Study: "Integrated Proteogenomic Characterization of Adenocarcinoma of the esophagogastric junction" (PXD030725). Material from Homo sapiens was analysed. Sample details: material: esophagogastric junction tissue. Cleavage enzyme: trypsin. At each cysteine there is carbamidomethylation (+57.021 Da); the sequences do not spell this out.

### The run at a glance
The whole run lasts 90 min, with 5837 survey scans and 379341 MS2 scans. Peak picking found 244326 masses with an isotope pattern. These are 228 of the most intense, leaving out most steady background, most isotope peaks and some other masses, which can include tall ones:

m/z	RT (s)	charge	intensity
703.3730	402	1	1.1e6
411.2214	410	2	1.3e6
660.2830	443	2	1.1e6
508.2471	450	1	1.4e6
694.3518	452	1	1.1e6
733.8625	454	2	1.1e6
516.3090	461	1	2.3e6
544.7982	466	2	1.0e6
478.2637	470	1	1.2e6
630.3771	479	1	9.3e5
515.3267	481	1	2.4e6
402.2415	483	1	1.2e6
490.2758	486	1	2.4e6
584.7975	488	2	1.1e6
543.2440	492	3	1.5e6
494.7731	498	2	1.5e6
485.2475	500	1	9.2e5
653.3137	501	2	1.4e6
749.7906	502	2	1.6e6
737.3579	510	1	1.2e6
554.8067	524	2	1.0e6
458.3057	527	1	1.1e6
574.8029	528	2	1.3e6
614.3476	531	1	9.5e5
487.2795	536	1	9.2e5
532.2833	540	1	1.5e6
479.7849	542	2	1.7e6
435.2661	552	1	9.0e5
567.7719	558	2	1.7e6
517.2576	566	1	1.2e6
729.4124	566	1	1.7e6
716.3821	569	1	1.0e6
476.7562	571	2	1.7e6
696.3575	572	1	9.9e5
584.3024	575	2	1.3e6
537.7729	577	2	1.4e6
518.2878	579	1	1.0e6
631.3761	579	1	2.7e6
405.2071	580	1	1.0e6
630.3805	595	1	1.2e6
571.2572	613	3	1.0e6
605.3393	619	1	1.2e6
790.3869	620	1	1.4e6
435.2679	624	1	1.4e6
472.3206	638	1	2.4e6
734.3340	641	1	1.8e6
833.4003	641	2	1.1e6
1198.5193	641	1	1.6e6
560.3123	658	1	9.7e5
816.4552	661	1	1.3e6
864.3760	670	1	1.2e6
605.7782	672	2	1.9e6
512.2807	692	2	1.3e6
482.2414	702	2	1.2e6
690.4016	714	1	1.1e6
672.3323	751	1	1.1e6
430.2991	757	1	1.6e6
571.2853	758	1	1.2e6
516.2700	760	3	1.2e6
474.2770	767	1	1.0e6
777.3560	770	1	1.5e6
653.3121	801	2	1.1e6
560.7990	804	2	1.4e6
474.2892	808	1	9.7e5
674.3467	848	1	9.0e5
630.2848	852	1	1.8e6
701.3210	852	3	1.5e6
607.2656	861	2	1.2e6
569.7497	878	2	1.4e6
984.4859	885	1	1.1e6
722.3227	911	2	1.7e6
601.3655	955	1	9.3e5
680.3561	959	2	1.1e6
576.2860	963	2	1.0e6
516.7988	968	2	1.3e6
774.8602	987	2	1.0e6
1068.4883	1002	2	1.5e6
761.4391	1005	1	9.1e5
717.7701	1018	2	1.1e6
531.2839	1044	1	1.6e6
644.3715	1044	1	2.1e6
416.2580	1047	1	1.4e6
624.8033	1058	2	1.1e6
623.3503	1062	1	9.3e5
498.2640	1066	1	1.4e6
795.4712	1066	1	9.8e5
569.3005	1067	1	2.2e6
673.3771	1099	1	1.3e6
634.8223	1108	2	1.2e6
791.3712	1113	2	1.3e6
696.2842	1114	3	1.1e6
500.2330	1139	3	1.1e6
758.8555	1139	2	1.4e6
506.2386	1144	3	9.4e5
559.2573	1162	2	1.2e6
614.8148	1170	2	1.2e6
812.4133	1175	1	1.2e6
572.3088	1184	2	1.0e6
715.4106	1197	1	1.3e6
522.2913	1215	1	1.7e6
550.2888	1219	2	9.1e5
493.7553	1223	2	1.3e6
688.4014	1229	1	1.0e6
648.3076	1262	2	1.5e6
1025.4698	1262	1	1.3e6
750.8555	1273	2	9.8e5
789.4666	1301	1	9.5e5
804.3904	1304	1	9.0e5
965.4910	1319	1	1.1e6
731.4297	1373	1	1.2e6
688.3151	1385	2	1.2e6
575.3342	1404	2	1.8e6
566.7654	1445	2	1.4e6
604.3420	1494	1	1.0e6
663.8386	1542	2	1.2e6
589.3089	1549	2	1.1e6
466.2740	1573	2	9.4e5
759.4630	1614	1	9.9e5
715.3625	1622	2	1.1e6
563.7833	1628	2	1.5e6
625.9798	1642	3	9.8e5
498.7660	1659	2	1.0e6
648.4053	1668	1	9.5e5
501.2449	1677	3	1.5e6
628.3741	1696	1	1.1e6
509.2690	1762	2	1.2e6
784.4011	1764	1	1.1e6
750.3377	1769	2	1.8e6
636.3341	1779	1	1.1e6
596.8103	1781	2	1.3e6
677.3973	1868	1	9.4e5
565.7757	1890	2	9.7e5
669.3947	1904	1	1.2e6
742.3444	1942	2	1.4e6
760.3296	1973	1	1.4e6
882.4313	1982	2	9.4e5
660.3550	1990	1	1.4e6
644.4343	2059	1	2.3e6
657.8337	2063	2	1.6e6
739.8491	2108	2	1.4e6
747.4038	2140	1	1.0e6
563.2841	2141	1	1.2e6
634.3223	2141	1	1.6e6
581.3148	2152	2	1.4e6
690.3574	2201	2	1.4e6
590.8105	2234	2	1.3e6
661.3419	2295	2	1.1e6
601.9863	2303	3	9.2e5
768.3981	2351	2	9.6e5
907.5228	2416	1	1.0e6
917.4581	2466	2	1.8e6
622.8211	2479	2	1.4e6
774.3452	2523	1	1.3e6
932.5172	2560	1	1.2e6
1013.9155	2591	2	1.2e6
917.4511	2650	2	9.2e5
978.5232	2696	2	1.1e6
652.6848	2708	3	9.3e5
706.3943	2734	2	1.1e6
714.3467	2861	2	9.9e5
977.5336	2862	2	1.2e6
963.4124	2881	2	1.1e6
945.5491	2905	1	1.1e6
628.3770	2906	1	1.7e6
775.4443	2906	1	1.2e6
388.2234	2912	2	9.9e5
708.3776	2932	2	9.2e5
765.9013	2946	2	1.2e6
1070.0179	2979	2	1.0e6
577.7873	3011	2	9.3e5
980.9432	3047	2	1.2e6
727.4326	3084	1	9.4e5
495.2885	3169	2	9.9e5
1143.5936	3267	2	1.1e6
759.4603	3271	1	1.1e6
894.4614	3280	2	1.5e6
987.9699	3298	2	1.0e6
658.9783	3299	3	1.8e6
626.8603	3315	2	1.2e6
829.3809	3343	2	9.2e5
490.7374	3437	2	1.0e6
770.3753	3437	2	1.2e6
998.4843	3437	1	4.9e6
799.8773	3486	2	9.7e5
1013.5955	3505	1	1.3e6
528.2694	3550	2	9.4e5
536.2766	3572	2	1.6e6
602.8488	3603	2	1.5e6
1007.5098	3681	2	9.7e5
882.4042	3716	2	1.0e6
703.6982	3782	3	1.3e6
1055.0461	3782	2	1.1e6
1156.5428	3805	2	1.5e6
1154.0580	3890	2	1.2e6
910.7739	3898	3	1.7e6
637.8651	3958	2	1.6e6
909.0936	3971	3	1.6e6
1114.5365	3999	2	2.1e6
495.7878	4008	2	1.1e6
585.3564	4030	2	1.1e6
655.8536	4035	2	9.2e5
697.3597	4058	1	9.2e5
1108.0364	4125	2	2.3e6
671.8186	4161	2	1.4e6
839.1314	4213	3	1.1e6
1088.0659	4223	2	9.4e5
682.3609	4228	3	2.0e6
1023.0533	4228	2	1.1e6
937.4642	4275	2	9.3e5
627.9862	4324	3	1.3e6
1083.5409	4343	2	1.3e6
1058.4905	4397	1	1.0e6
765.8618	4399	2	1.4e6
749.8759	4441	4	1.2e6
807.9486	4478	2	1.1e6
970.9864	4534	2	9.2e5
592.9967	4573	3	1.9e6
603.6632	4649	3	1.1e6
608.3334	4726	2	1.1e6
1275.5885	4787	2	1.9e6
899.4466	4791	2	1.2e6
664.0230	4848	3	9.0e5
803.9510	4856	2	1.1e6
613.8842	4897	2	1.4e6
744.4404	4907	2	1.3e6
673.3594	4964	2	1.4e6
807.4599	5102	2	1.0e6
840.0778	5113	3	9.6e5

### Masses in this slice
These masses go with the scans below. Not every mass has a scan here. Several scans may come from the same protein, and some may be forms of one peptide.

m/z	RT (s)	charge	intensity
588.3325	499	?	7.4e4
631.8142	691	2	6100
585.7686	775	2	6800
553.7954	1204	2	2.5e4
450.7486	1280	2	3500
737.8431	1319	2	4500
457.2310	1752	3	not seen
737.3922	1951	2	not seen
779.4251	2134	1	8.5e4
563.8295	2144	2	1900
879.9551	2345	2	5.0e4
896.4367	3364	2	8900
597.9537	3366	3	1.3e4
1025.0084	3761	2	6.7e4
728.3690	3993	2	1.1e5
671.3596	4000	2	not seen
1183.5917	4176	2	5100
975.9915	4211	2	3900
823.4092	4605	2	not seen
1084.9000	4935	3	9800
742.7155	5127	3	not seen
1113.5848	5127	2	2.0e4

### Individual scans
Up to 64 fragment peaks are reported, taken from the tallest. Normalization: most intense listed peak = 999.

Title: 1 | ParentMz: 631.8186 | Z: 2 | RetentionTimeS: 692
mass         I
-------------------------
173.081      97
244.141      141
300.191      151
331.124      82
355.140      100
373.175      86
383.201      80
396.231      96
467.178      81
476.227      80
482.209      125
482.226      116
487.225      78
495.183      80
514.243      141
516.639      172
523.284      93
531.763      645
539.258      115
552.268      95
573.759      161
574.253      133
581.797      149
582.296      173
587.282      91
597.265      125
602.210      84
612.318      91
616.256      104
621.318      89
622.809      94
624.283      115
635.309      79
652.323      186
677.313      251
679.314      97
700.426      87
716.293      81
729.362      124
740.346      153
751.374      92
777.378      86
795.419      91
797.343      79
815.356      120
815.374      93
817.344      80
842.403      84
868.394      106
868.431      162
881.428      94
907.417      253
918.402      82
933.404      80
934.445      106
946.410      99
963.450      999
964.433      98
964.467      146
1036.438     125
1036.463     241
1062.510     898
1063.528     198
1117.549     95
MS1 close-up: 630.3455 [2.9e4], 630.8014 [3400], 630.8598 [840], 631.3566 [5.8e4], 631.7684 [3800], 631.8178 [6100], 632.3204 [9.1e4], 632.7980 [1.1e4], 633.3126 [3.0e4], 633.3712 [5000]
Best hit: TVVSSHEQFTK (0.98)
Protein: Integrin alpha-X (ITGAX, P20702)
Interpreted peaks: 300.191 b3 | 482.226 y8^2+ | 523.284 y4 | 531.763 y9^2+ | 622.809 prec-H2O^2+ | 635.309 y5-NH3 | 652.323 y5 | 740.346 b7 | 868.394 b8 | 946.410 y8-NH3 | 963.450 y8 | 1062.510 y9

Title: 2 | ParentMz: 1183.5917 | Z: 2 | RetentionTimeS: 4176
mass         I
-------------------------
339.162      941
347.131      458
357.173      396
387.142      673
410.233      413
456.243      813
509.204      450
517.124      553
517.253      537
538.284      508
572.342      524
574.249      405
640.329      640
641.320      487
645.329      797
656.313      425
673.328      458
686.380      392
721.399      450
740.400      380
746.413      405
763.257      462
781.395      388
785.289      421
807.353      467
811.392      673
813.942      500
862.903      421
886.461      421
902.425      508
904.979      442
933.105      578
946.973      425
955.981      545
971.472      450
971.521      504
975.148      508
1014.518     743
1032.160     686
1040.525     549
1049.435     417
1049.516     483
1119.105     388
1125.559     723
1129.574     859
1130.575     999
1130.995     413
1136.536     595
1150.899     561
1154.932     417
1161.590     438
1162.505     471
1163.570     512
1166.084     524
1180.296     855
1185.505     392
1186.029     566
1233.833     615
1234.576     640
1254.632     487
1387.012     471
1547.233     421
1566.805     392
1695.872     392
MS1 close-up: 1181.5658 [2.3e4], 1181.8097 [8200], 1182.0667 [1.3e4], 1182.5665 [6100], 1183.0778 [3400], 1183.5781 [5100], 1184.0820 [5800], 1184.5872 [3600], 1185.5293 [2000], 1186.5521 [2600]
Best hit: EQVVSEQTLVQSNICLYIDK (0.90)
Protein: Integrin alpha-X (ITGAX, P20702)
Interpreted peaks: 339.162 b3-H2O | 357.173 b3 | 456.243 b4 | 538.284 y4 | 811.392 y6 | 946.973 y16-H2O^2+ | 955.981 y16^2+ | 1014.518 b9 | 1125.559 y9 | 1566.805 y13

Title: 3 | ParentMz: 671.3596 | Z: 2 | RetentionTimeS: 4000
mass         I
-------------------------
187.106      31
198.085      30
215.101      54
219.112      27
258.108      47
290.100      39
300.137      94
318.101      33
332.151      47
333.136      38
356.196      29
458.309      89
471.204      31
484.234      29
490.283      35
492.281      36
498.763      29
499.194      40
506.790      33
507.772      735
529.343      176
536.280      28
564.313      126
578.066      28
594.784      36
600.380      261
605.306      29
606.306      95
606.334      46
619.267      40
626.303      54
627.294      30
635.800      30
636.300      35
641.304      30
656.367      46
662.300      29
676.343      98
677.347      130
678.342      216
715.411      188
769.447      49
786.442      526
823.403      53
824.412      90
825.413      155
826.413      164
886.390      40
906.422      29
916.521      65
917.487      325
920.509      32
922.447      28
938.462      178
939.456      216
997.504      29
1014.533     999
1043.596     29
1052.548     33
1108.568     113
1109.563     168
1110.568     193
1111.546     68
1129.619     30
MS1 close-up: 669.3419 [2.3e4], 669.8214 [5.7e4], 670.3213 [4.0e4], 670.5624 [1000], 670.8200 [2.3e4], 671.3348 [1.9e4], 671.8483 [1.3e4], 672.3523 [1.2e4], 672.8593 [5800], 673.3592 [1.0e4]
Best hit: DVIPMADAAGIIR (0.99)
Protein: Integrin alpha-X (ITGAX, P20702)
Interpreted peaks: 187.106 a2 | 215.101 b2 | 258.108 internal ADA | 300.137 internal PMA | 458.309 y4 | 498.763 y10-H2O^2+ | 507.772 y10^2+ | 529.343 y5 | 564.313 y11^2+ | 600.380 y6 | 715.411 y7 | 786.442 y8 | 917.487 y9 | 997.504 y10-NH3 | 1014.533 y10

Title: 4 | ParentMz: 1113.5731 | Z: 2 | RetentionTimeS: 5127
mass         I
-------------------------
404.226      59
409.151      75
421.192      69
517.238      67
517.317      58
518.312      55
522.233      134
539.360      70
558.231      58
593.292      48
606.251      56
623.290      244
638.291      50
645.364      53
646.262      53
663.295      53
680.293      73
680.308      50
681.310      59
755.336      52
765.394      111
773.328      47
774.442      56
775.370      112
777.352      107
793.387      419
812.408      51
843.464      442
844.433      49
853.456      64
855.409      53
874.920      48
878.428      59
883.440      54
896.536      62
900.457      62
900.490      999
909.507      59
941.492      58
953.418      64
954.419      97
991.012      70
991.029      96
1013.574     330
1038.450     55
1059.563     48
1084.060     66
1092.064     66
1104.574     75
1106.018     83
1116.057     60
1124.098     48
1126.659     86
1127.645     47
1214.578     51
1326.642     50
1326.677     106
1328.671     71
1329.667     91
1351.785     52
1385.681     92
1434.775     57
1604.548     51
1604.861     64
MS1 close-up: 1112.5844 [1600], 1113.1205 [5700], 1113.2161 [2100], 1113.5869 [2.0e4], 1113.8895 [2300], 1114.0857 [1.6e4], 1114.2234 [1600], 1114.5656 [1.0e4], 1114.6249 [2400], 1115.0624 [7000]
Best hit: NMYLTGLCFLLGPTQLTQR (0.99)
Protein: Integrin alpha-X (ITGAX, P20702)
Interpreted peaks: 404.226 y3 | 409.151 b3 | 421.192 internal LCF | 517.317 y4 | 522.233 b4 | 606.251 b5-NH3 | 623.290 b5 | 645.364 y5 | 680.308 b6 | 765.394 a7 | 775.370 b7-H2O | 793.387 b7 | 843.464 y7 | 844.433 y15-NH3^2+ | 900.490 y8 | 909.507 y16^2+ | 953.418 b8 | 991.029 y17^2+ | 1013.574 y9 | 1104.574 prec-H2O^2+ | 1126.659 y10 | 1326.642 b11

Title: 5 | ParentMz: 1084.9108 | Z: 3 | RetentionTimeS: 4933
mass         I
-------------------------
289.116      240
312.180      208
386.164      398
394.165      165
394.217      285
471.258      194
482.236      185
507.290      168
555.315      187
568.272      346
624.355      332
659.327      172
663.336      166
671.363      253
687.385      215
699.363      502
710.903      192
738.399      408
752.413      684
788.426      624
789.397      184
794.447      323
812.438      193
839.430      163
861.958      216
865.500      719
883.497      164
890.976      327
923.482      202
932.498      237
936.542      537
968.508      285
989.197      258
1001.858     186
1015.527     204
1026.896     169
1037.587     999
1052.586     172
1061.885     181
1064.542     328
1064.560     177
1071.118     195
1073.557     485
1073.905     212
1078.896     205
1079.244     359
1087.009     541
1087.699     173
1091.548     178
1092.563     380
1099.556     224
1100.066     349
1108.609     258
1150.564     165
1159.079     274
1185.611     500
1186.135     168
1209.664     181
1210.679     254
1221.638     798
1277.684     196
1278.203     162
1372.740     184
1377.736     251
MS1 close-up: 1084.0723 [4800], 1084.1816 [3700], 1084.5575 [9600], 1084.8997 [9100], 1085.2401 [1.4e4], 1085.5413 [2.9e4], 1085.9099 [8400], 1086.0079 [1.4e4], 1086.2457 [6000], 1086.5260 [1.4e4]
Best hit: SSNPLSLLASVHQLQGFTYTATAIQNVVHR (0.99)
Protein: Integrin alpha-X (ITGAX, P20702)
Interpreted peaks: 289.116 b3 | 312.180 y2 | 386.164 b4 | 394.217 y3-NH3 | 568.272 b6-H2O | 624.355 y5 | 699.363 b7 | 752.413 y6 | 788.426 b15^2+ | 794.447 b8-H2O | 812.438 b8 | 839.430 y15^2+ | 865.500 y7 | 883.497 b9 | 932.498 b18-NH3^2+ | 936.542 y8 | 1015.527 y18-NH3^2+ | 1037.587 y9 | 1064.542 b20-NH3^2+ | 1078.896 prec-H2O^3+ | 1079.244 prec-NH3^3+ | 1092.563 y19^2+ | 1099.556 b21-H2O^2+ | 1100.066 b21-NH3^2+ | 1108.609 y10 | 1150.564 b22-NH3^2+ | 1159.079 b22^2+ | 1185.611 y21^2+ | 1209.664 y11 | 1277.684 y23^2+ | 1372.740 y12 | 1377.736 y25^2+

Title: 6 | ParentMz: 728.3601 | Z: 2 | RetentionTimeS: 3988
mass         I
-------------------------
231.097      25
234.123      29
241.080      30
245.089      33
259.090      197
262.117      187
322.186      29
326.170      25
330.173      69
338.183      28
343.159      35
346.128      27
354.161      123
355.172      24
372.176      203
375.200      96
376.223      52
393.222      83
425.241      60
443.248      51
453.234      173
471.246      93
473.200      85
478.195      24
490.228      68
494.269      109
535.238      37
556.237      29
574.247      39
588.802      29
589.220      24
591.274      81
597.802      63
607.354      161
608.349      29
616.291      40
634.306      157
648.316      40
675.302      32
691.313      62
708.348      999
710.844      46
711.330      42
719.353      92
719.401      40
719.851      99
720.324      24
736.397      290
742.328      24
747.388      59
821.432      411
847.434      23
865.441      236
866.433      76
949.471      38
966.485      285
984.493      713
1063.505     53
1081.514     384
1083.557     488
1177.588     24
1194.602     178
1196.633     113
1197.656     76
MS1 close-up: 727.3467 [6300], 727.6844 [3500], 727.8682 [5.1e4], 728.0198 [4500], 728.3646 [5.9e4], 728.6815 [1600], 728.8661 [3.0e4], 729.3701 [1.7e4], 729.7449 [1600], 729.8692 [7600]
Best hit: FNLDTEELTAFR (0.99)
Protein: Integrin alpha-X (ITGAX, P20702)
Interpreted peaks: 234.123 a2 | 245.089 b2-NH3 | 262.117 b2 | 322.186 y2 | 343.159 internal NLD | 372.176 internal EEL | 375.200 b3 | 393.222 y3 | 473.200 b4-NH3 | 490.228 b4 | 494.269 y4 | 574.247 b5-NH3 | 588.802 y10-H2O^2+ | 591.274 b5 | 597.802 y10^2+ | 607.354 y5 | 719.353 prec-H2O^2+ | 719.851 prec-NH3^2+ | 720.324 b6 | 736.397 y6 | 847.434 y7-H2O | 865.441 y7 | 949.471 y8-NH3 | 966.485 y8 | 1063.505 b9 | 1081.514 y9 | 1194.602 y10

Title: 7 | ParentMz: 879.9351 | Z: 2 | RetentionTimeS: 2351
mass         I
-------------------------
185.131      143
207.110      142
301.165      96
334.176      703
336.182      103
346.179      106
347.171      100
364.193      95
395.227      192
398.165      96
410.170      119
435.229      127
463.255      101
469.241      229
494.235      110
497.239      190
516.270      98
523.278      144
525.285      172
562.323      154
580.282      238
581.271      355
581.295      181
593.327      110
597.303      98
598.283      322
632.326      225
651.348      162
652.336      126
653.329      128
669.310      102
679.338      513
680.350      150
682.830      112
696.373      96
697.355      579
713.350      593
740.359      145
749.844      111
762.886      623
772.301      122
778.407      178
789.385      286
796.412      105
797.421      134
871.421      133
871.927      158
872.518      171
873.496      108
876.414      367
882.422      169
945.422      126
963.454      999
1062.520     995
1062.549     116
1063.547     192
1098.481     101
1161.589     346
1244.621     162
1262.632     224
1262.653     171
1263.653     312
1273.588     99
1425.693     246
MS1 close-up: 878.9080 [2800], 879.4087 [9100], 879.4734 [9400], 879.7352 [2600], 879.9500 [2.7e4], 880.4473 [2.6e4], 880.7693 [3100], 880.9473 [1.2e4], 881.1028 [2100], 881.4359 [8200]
Compared with scan 1, this peptide measures about 496.23 Da heavier. Recurring here: scan 1's y4, y5, y8 and y9. Moved by the same mass: that scan's b3 to 796.412 (b7 here).
Best hit: YAVYTVVSSHEQFTK (0.99)
Protein: Integrin alpha-X (ITGAX, P20702)
Interpreted peaks: 207.110 a2 | 334.176 b3 | 395.227 y3 | 463.255 internal VYTV | 469.241 a4 | 497.239 b4 | 523.278 y4 | 580.282 b5-H2O | 581.295 y10^2+ | 598.283 b5 | 652.336 y5 | 679.338 b6-H2O | 682.830 b12^2+ | 697.355 b6 | 713.350 y12^2+ | 762.886 y13^2+ | 778.407 b7-H2O | 789.385 y6 | 796.412 b7 | 871.421 prec-NH3^2+ | 871.927 prec-NH3^2+ iso1 | 876.414 y7 | 963.454 y8 | 1062.520 y9 | 1161.589 y10 | 1244.621 y11-H2O | 1262.632 y11 | 1425.693 y12

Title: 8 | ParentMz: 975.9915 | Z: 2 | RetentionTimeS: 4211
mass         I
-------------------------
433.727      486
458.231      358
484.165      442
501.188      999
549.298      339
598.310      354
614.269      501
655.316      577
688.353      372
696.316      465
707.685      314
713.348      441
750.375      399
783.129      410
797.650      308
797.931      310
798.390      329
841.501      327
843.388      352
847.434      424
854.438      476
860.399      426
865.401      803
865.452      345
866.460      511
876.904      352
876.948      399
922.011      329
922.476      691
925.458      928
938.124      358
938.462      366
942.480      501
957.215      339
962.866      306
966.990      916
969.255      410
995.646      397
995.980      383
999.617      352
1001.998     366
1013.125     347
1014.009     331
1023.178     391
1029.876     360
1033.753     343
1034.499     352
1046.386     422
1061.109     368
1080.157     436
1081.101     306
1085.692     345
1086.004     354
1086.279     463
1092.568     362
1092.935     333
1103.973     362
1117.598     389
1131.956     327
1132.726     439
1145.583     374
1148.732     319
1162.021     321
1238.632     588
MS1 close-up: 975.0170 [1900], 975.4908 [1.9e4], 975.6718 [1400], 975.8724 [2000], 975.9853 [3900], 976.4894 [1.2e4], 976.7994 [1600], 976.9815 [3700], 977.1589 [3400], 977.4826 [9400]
Best hit: QEQDIVFLIDGSGSISSR (0.90)
Protein: Integrin alpha-X (ITGAX, P20702)
Interpreted peaks: 484.165 b4-NH3 | 501.188 b4 | 549.298 y5 | 614.269 b5 | 696.316 b6-NH3 | 713.348 b6 | 750.375 y8 | 843.388 b7-NH3 | 847.434 y16^2+ | 860.399 b7 | 865.401 y9 | 966.990 prec-H2O^2+ | 1238.632 y12

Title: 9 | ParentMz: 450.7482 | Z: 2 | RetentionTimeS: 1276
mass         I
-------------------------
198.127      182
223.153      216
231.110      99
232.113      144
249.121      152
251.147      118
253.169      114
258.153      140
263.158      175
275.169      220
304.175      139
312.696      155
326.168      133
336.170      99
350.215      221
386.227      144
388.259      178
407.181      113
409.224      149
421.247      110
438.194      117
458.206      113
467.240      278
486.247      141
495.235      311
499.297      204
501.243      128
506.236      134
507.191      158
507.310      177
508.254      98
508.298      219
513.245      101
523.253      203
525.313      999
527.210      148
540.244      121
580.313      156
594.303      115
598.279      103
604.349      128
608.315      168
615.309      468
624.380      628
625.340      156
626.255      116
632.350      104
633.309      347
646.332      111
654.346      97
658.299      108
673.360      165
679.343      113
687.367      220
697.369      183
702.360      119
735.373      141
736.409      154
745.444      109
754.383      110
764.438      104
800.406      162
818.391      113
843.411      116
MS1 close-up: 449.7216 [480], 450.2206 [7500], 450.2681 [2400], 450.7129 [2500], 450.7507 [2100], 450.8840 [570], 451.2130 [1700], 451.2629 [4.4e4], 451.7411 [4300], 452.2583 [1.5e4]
Best hit: EFVHLAGK (0.99)
Protein: Glucocorticoid modulatory element-binding protein 2 (GMEB2, Q9UKD1)
Interpreted peaks: 249.121 a2 | 263.158 y5^2+ | 275.169 y3 | 312.696 y6^2+ | 350.215 internal VHL | 386.227 y7^2+ | 388.259 y4 | 495.235 b4-H2O | 508.298 y5-NH3 | 513.245 b4 | 525.313 y5 | 608.315 b5-H2O | 624.380 y6 | 679.343 b6-H2O | 697.369 b6 | 754.383 b7

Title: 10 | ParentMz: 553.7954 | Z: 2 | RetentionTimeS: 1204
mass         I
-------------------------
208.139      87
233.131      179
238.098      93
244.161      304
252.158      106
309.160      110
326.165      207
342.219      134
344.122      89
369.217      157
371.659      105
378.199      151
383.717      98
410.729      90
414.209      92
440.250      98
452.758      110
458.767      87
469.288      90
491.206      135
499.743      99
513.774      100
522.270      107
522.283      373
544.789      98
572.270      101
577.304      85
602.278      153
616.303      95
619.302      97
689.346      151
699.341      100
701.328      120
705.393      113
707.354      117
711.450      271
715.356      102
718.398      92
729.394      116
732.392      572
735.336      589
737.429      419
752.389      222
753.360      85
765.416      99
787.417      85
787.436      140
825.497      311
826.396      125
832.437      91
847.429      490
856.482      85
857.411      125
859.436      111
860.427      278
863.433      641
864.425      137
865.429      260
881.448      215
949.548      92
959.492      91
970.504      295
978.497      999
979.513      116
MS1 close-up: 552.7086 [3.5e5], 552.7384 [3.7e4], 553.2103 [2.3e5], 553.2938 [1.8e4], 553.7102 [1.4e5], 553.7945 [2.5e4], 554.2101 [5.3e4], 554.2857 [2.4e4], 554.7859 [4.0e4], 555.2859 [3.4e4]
Best hit: KPETYLMPK (0.99)
Protein: Putative neutrophil cytosol factor 1B (NCF1B, A6NI72) (or a close relative)
Interpreted peaks: 244.161 y2 | 378.199 internal TYL | 544.789 prec-H2O^2+ | 602.278 b5-NH3 | 619.302 b5 | 715.356 b6-NH3 | 732.392 b6 | 735.336 internal PETYLM | 752.389 y6 | 863.433 b7 | 864.425 y7-NH3 | 881.448 y7 | 978.497 y8

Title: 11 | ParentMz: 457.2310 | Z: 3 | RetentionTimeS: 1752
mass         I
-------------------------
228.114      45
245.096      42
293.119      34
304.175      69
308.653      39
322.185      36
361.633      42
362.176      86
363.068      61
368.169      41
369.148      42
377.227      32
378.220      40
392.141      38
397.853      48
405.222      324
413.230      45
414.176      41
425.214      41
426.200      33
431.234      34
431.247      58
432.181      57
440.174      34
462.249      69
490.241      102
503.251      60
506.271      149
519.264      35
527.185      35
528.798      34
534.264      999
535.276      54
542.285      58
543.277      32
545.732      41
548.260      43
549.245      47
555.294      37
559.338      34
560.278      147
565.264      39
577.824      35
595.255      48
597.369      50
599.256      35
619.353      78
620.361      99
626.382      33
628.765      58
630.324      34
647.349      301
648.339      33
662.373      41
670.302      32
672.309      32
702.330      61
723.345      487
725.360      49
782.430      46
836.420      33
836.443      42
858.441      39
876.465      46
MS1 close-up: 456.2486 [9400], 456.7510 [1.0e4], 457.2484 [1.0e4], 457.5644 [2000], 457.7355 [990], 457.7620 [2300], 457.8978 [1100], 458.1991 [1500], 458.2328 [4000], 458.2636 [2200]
Best hit: RFTEIYEFHK (0.99)
Protein: Putative neutrophil cytosol factor 1B (NCF1B, A6NI72) (or a close relative)
Interpreted peaks: 304.175 b2 | 362.176 y5^2+ | 377.227 a3 | 405.222 b3 | 413.230 y3-H2O | 414.176 internal EFH | 431.234 y3 | 506.271 a4 | 534.264 b4 | 560.278 y4 | 619.353 a5 | 630.324 b5-NH3 | 647.349 b5 | 723.345 y5 | 836.420 y6

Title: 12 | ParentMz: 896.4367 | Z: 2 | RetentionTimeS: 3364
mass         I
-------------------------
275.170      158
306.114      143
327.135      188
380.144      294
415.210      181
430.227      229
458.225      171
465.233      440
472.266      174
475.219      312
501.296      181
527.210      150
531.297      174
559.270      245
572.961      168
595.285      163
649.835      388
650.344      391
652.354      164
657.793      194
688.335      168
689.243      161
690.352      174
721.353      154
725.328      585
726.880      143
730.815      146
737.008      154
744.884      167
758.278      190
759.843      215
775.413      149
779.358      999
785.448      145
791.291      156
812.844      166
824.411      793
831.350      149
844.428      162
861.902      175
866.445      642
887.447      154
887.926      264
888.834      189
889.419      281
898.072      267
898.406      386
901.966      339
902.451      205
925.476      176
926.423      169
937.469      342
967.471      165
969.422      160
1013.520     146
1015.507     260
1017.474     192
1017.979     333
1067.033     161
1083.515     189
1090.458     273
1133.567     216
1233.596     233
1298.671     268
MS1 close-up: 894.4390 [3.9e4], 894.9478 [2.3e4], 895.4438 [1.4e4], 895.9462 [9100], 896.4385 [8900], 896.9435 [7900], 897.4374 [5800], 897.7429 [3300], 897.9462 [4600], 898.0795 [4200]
Best hit: KDDVTGYFPSMYLQK (0.90)
Protein: Putative neutrophil cytosol factor 1B (NCF1B, A6NI72) (or a close relative)
Interpreted peaks: 275.170 y2 | 430.227 a4 | 458.225 b4 | 559.270 b5 | 779.358 b7 | 866.445 y7 | 887.926 prec-NH3^2+ | 926.423 b8 | 1013.520 y8 | 1233.596 y10

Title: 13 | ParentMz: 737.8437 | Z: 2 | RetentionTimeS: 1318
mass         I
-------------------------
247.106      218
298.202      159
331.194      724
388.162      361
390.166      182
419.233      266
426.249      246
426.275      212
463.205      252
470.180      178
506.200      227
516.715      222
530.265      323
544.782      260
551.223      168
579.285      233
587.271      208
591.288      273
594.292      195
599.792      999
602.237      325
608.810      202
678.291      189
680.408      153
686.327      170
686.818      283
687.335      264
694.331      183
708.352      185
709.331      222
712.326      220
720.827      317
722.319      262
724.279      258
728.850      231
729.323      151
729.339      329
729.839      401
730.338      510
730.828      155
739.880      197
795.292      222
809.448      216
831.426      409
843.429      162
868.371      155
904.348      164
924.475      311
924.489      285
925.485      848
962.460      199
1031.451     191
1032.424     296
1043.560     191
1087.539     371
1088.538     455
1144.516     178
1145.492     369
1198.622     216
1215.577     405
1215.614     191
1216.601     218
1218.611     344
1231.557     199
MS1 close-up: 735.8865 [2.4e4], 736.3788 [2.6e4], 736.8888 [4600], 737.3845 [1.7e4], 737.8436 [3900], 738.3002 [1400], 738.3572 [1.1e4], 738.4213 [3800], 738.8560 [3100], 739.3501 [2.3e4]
Best hit: CVQYDEHVISPK (0.99)
Protein: Glucocorticoid modulatory element-binding protein 2 (GMEB2, Q9UKD1)
Interpreted peaks: 331.194 y3 | 388.162 b3 | 426.275 y4-H2O | 551.223 b4 | 599.792 y10-NH3^2+ | 680.408 y6 | 728.850 prec-H2O^2+ | 729.339 prec-NH3^2+ | 729.839 prec-NH3^2+ iso1 | 730.338 prec-NH3^2+ iso2 | 795.292 b6 | 809.448 y7 | 924.475 y8 | 1087.539 y9 | 1088.538 y9 iso1 | 1144.516 b9 | 1215.614 y10 | 1231.557 b10

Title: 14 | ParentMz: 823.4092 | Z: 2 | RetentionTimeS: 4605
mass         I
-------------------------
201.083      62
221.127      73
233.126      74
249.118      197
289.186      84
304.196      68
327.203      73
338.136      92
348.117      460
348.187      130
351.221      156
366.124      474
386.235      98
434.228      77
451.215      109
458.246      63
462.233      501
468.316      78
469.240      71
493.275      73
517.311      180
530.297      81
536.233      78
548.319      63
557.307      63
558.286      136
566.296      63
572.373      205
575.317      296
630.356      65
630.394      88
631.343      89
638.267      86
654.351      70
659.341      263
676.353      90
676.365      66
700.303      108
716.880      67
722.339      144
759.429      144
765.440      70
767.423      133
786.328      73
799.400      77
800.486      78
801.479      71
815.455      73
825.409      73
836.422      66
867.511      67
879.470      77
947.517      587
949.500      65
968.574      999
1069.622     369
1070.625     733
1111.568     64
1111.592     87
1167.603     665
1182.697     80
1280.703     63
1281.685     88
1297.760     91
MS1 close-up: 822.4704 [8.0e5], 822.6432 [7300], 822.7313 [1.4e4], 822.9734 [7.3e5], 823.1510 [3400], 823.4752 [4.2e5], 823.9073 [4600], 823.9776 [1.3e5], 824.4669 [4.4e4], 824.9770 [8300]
Best hit: DSYLGYSTELALWK (0.99)
Protein: Integrin alpha-X (ITGAX, P20702) (or a close relative)
Interpreted peaks: 338.136 a3 | 348.117 b3-H2O | 366.124 b3 | 517.311 y4 | 536.233 b5 | 630.394 y5 | 786.328 b7 | 947.517 y8 | 1167.603 y10

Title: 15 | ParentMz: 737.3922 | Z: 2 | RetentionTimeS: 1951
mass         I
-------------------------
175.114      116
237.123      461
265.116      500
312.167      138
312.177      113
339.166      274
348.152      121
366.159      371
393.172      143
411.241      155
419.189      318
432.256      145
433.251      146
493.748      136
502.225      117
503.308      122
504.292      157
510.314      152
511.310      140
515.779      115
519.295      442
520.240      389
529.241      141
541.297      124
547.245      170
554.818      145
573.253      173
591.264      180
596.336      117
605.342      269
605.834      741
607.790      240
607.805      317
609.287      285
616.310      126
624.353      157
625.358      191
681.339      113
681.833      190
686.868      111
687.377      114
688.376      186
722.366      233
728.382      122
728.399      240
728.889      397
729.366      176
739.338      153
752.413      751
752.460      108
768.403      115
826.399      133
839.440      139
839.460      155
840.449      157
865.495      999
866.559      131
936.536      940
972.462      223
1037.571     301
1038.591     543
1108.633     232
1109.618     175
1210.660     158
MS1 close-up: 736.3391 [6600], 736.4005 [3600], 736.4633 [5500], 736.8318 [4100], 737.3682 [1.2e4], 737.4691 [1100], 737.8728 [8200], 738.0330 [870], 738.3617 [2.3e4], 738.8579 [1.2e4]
Compared with scan 5, this peptide measures about 1778.94 Da lighter. The peaks in common include that scan's y2, y5, y6, y7, y8, y9 and y10.
Best hit: TYTATAIQNVVHR (0.99)
Protein: Integrin alpha-X (ITGAX, P20702)
Interpreted peaks: 237.123 a2 | 265.116 b2 | 312.177 y2 | 348.152 b3-H2O | 366.159 b3 | 411.241 y3 | 419.189 b4-H2O | 433.251 y7^2+ | 510.314 y4 | 519.295 y9^2+ | 520.240 b5-H2O | 554.818 y10^2+ | 596.336 y11-H2O^2+ | 605.342 y11^2+ | 609.287 b6 | 624.353 y5 | 686.868 y12^2+ | 722.366 b7 | 728.382 prec-H2O^2+ | 728.889 prec-NH3^2+ | 752.413 y6 | 865.495 y7 | 936.536 y8 | 1037.571 y9 | 1108.633 y10

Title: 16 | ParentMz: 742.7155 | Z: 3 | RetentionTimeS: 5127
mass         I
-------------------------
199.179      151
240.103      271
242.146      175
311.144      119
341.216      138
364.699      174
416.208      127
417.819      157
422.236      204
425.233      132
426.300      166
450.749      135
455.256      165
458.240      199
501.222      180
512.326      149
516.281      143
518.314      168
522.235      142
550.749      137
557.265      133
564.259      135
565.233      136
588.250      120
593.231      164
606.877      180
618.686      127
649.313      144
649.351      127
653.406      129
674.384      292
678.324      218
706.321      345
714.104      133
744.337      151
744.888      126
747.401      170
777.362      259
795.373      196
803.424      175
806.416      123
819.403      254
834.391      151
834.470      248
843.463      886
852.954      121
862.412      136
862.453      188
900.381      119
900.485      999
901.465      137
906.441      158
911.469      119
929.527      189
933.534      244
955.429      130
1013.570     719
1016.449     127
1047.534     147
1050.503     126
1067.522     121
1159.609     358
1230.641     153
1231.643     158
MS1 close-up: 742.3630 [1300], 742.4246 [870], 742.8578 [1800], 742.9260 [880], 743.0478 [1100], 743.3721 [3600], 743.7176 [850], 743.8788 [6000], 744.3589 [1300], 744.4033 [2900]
The same neutral mass as scan 4, at another charge and at about the same time. Recurring here: that scan's b4, y7, y8 and y9.
Best hit: NMYLTGLCFLLGPTQLTQR (0.60)
Protein: Integrin alpha-X (ITGAX, P20702), if the peptide is right
Interpreted peaks: 422.236 y7^2+ | 450.749 y8^2+ | 522.235 b4 | 843.463 y7 | 852.954 y15^2+ | 900.485 y8 | 1013.570 y9 | 1047.534 y18-H2O^2+

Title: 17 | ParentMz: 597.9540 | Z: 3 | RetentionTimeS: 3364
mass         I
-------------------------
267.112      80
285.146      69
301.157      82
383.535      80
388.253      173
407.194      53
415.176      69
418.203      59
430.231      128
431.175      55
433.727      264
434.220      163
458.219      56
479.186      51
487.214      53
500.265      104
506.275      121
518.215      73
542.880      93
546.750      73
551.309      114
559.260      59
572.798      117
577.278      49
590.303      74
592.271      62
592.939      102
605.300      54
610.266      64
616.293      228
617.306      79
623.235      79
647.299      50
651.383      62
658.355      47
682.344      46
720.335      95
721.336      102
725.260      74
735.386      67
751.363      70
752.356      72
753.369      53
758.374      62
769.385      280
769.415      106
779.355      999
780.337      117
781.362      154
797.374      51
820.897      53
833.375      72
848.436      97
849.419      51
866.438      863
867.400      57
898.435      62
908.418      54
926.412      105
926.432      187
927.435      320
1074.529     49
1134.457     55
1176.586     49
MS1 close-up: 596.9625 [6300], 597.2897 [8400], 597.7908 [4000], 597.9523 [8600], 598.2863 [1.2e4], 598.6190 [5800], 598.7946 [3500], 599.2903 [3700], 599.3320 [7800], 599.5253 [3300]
Same neutral mass as scan 12, in a different charge state and at about the same time. Shared peaks include that scan's b4, b7, b8 and y7.
Best hit: KDDVTGYFPSMYLQK (0.99)
Protein: Putative neutrophil cytosol factor 1B (NCF1B, A6NI72) (or a close relative)
Interpreted peaks: 388.253 y3 | 430.231 a4 | 431.175 internal DDVT | 433.727 y7^2+ | 458.219 b4 | 546.750 b10-H2O^2+ | 551.309 y4 | 616.293 b6 | 617.306 y10^2+ | 720.335 internal PSMYLQ | 751.363 a7 | 752.356 y6-NH3 | 769.385 y6 | 779.355 b7 | 848.436 y7-H2O | 849.419 y7-NH3 | 866.438 y7 | 908.418 b8-H2O | 926.432 b8 | 1176.586 y9

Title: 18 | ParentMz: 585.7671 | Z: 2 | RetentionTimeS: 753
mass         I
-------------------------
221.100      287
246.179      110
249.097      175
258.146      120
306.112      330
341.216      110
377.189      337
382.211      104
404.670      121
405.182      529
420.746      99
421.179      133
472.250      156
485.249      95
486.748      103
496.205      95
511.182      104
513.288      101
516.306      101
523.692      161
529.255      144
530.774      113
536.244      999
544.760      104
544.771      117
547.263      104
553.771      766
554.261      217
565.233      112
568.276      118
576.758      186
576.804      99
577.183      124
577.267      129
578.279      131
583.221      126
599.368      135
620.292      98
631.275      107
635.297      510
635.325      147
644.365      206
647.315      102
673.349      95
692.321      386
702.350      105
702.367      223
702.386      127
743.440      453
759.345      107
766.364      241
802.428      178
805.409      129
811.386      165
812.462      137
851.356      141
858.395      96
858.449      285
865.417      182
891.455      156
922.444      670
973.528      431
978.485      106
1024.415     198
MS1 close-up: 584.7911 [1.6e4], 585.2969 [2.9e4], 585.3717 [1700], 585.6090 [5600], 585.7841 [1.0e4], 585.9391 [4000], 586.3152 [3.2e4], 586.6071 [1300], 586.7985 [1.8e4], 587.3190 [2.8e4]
Best hit: TFEEKEMEK (0.65)
Protein: Ryanodine receptor 3 (RYR3, Q15413), if the peptide is right
Interpreted peaks: 258.146 y2-H2O | 536.244 y4 | 576.758 prec-H2O^2+ | 577.267 prec-NH3^2+ | 635.297 b5 | 647.315 y5-NH3 | 1024.415 b8

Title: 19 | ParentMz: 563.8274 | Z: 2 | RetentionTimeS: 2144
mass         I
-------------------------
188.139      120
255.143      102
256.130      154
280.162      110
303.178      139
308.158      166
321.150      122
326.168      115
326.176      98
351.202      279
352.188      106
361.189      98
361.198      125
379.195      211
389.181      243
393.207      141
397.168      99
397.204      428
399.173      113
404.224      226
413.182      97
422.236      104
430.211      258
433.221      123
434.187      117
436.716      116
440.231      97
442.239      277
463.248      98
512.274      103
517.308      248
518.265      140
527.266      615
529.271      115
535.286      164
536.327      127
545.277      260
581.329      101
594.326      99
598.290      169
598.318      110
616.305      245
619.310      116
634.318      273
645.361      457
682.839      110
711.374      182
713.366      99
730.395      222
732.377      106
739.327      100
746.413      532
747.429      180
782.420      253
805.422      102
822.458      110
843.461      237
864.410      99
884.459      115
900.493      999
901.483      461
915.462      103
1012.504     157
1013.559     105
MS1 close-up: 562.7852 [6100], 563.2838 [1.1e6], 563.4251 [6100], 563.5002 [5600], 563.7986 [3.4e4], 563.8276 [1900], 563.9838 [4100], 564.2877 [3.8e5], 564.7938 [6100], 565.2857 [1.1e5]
Against scan 4, this peptide measures about 1099.49 Da lighter. Shared peaks include scan 4's y3, y4, y5, y7, y8 and y9.
Best hit: LLGPTQLTQR (0.99)
Protein: Integrin alpha-X (ITGAX, P20702)
Interpreted peaks: 256.130 internal GPT | 303.178 y2 | 404.224 y3 | 422.236 y7^2+ | 442.239 y8-NH3^2+ | 517.308 y4 | 645.361 y5 | 746.413 y6 | 843.461 y7 | 900.493 y8 | 1013.559 y9

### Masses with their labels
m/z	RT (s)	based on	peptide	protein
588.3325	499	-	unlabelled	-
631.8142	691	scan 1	TVVSSHEQFTK	ITGAX
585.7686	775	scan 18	TFEEKEMEK (uncertain)	RYR3, if the peptide is right
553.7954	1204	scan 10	KPETYLMPK	NCF1B (or a close relative)
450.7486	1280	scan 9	EFVHLAGK	GMEB2
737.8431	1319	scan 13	CVQYDEHVISPK	GMEB2
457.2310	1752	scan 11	RFTEIYEFHK	NCF1B (or a close relative)
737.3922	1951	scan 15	TYTATAIQNVVHR	ITGAX
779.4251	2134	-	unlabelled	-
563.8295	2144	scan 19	LLGPTQLTQR	ITGAX
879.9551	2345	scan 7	YAVYTVVSSHEQFTK	ITGAX
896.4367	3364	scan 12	KDDVTGYFPSMYLQK	NCF1B (or a close relative)
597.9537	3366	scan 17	KDDVTGYFPSMYLQK	NCF1B (or a close relative)
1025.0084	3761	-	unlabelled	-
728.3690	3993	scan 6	FNLDTEELTAFR	ITGAX
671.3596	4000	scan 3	DVIPMADAAGIIR	ITGAX
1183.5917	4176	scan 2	EQVVSEQTLVQSNICLYIDK	ITGAX
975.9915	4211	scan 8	QEQDIVFLIDGSGSISSR	ITGAX
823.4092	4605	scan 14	DSYLGYSTELALWK	ITGAX (or a close relative)
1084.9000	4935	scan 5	SSNPLSLLASVHQLQGFTYTATAIQNVVHR	ITGAX
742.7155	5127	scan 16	NMYLTGLCFLLGPTQLTQR (uncertain)	ITGAX, if the peptide is right
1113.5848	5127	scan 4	NMYLTGLCFLLGPTQLTQR	ITGAX

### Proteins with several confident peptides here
- Scans 1, 2, 3, 4, 5, 6, 7, 8, 14, 15 and 19: 11 peptides of Integrin alpha-X (ITGAX, P20702). These scans cover residues 20-31, 119-137, 148-165, 209-238, 271-283, 402-415, 641-660 and 922-936 of its 1163 residues. 1 of the peptides could also come from a close relative. Scan 16 may belong here too.
- Scans 9 and 13: 2 peptides of Glucocorticoid modulatory element-binding protein 2 (GMEB2, Q9UKD1). These scans cover residues 117-136 of its 530 residues.
- Scans 10, 11, 12 and 17: 3 peptides of Putative neutrophil cytosol factor 1B (NCF1B, A6NI72). These scans cover residues 44-53, 136-144 and 269-283 of its 391 residues. Each could also come from a close relative.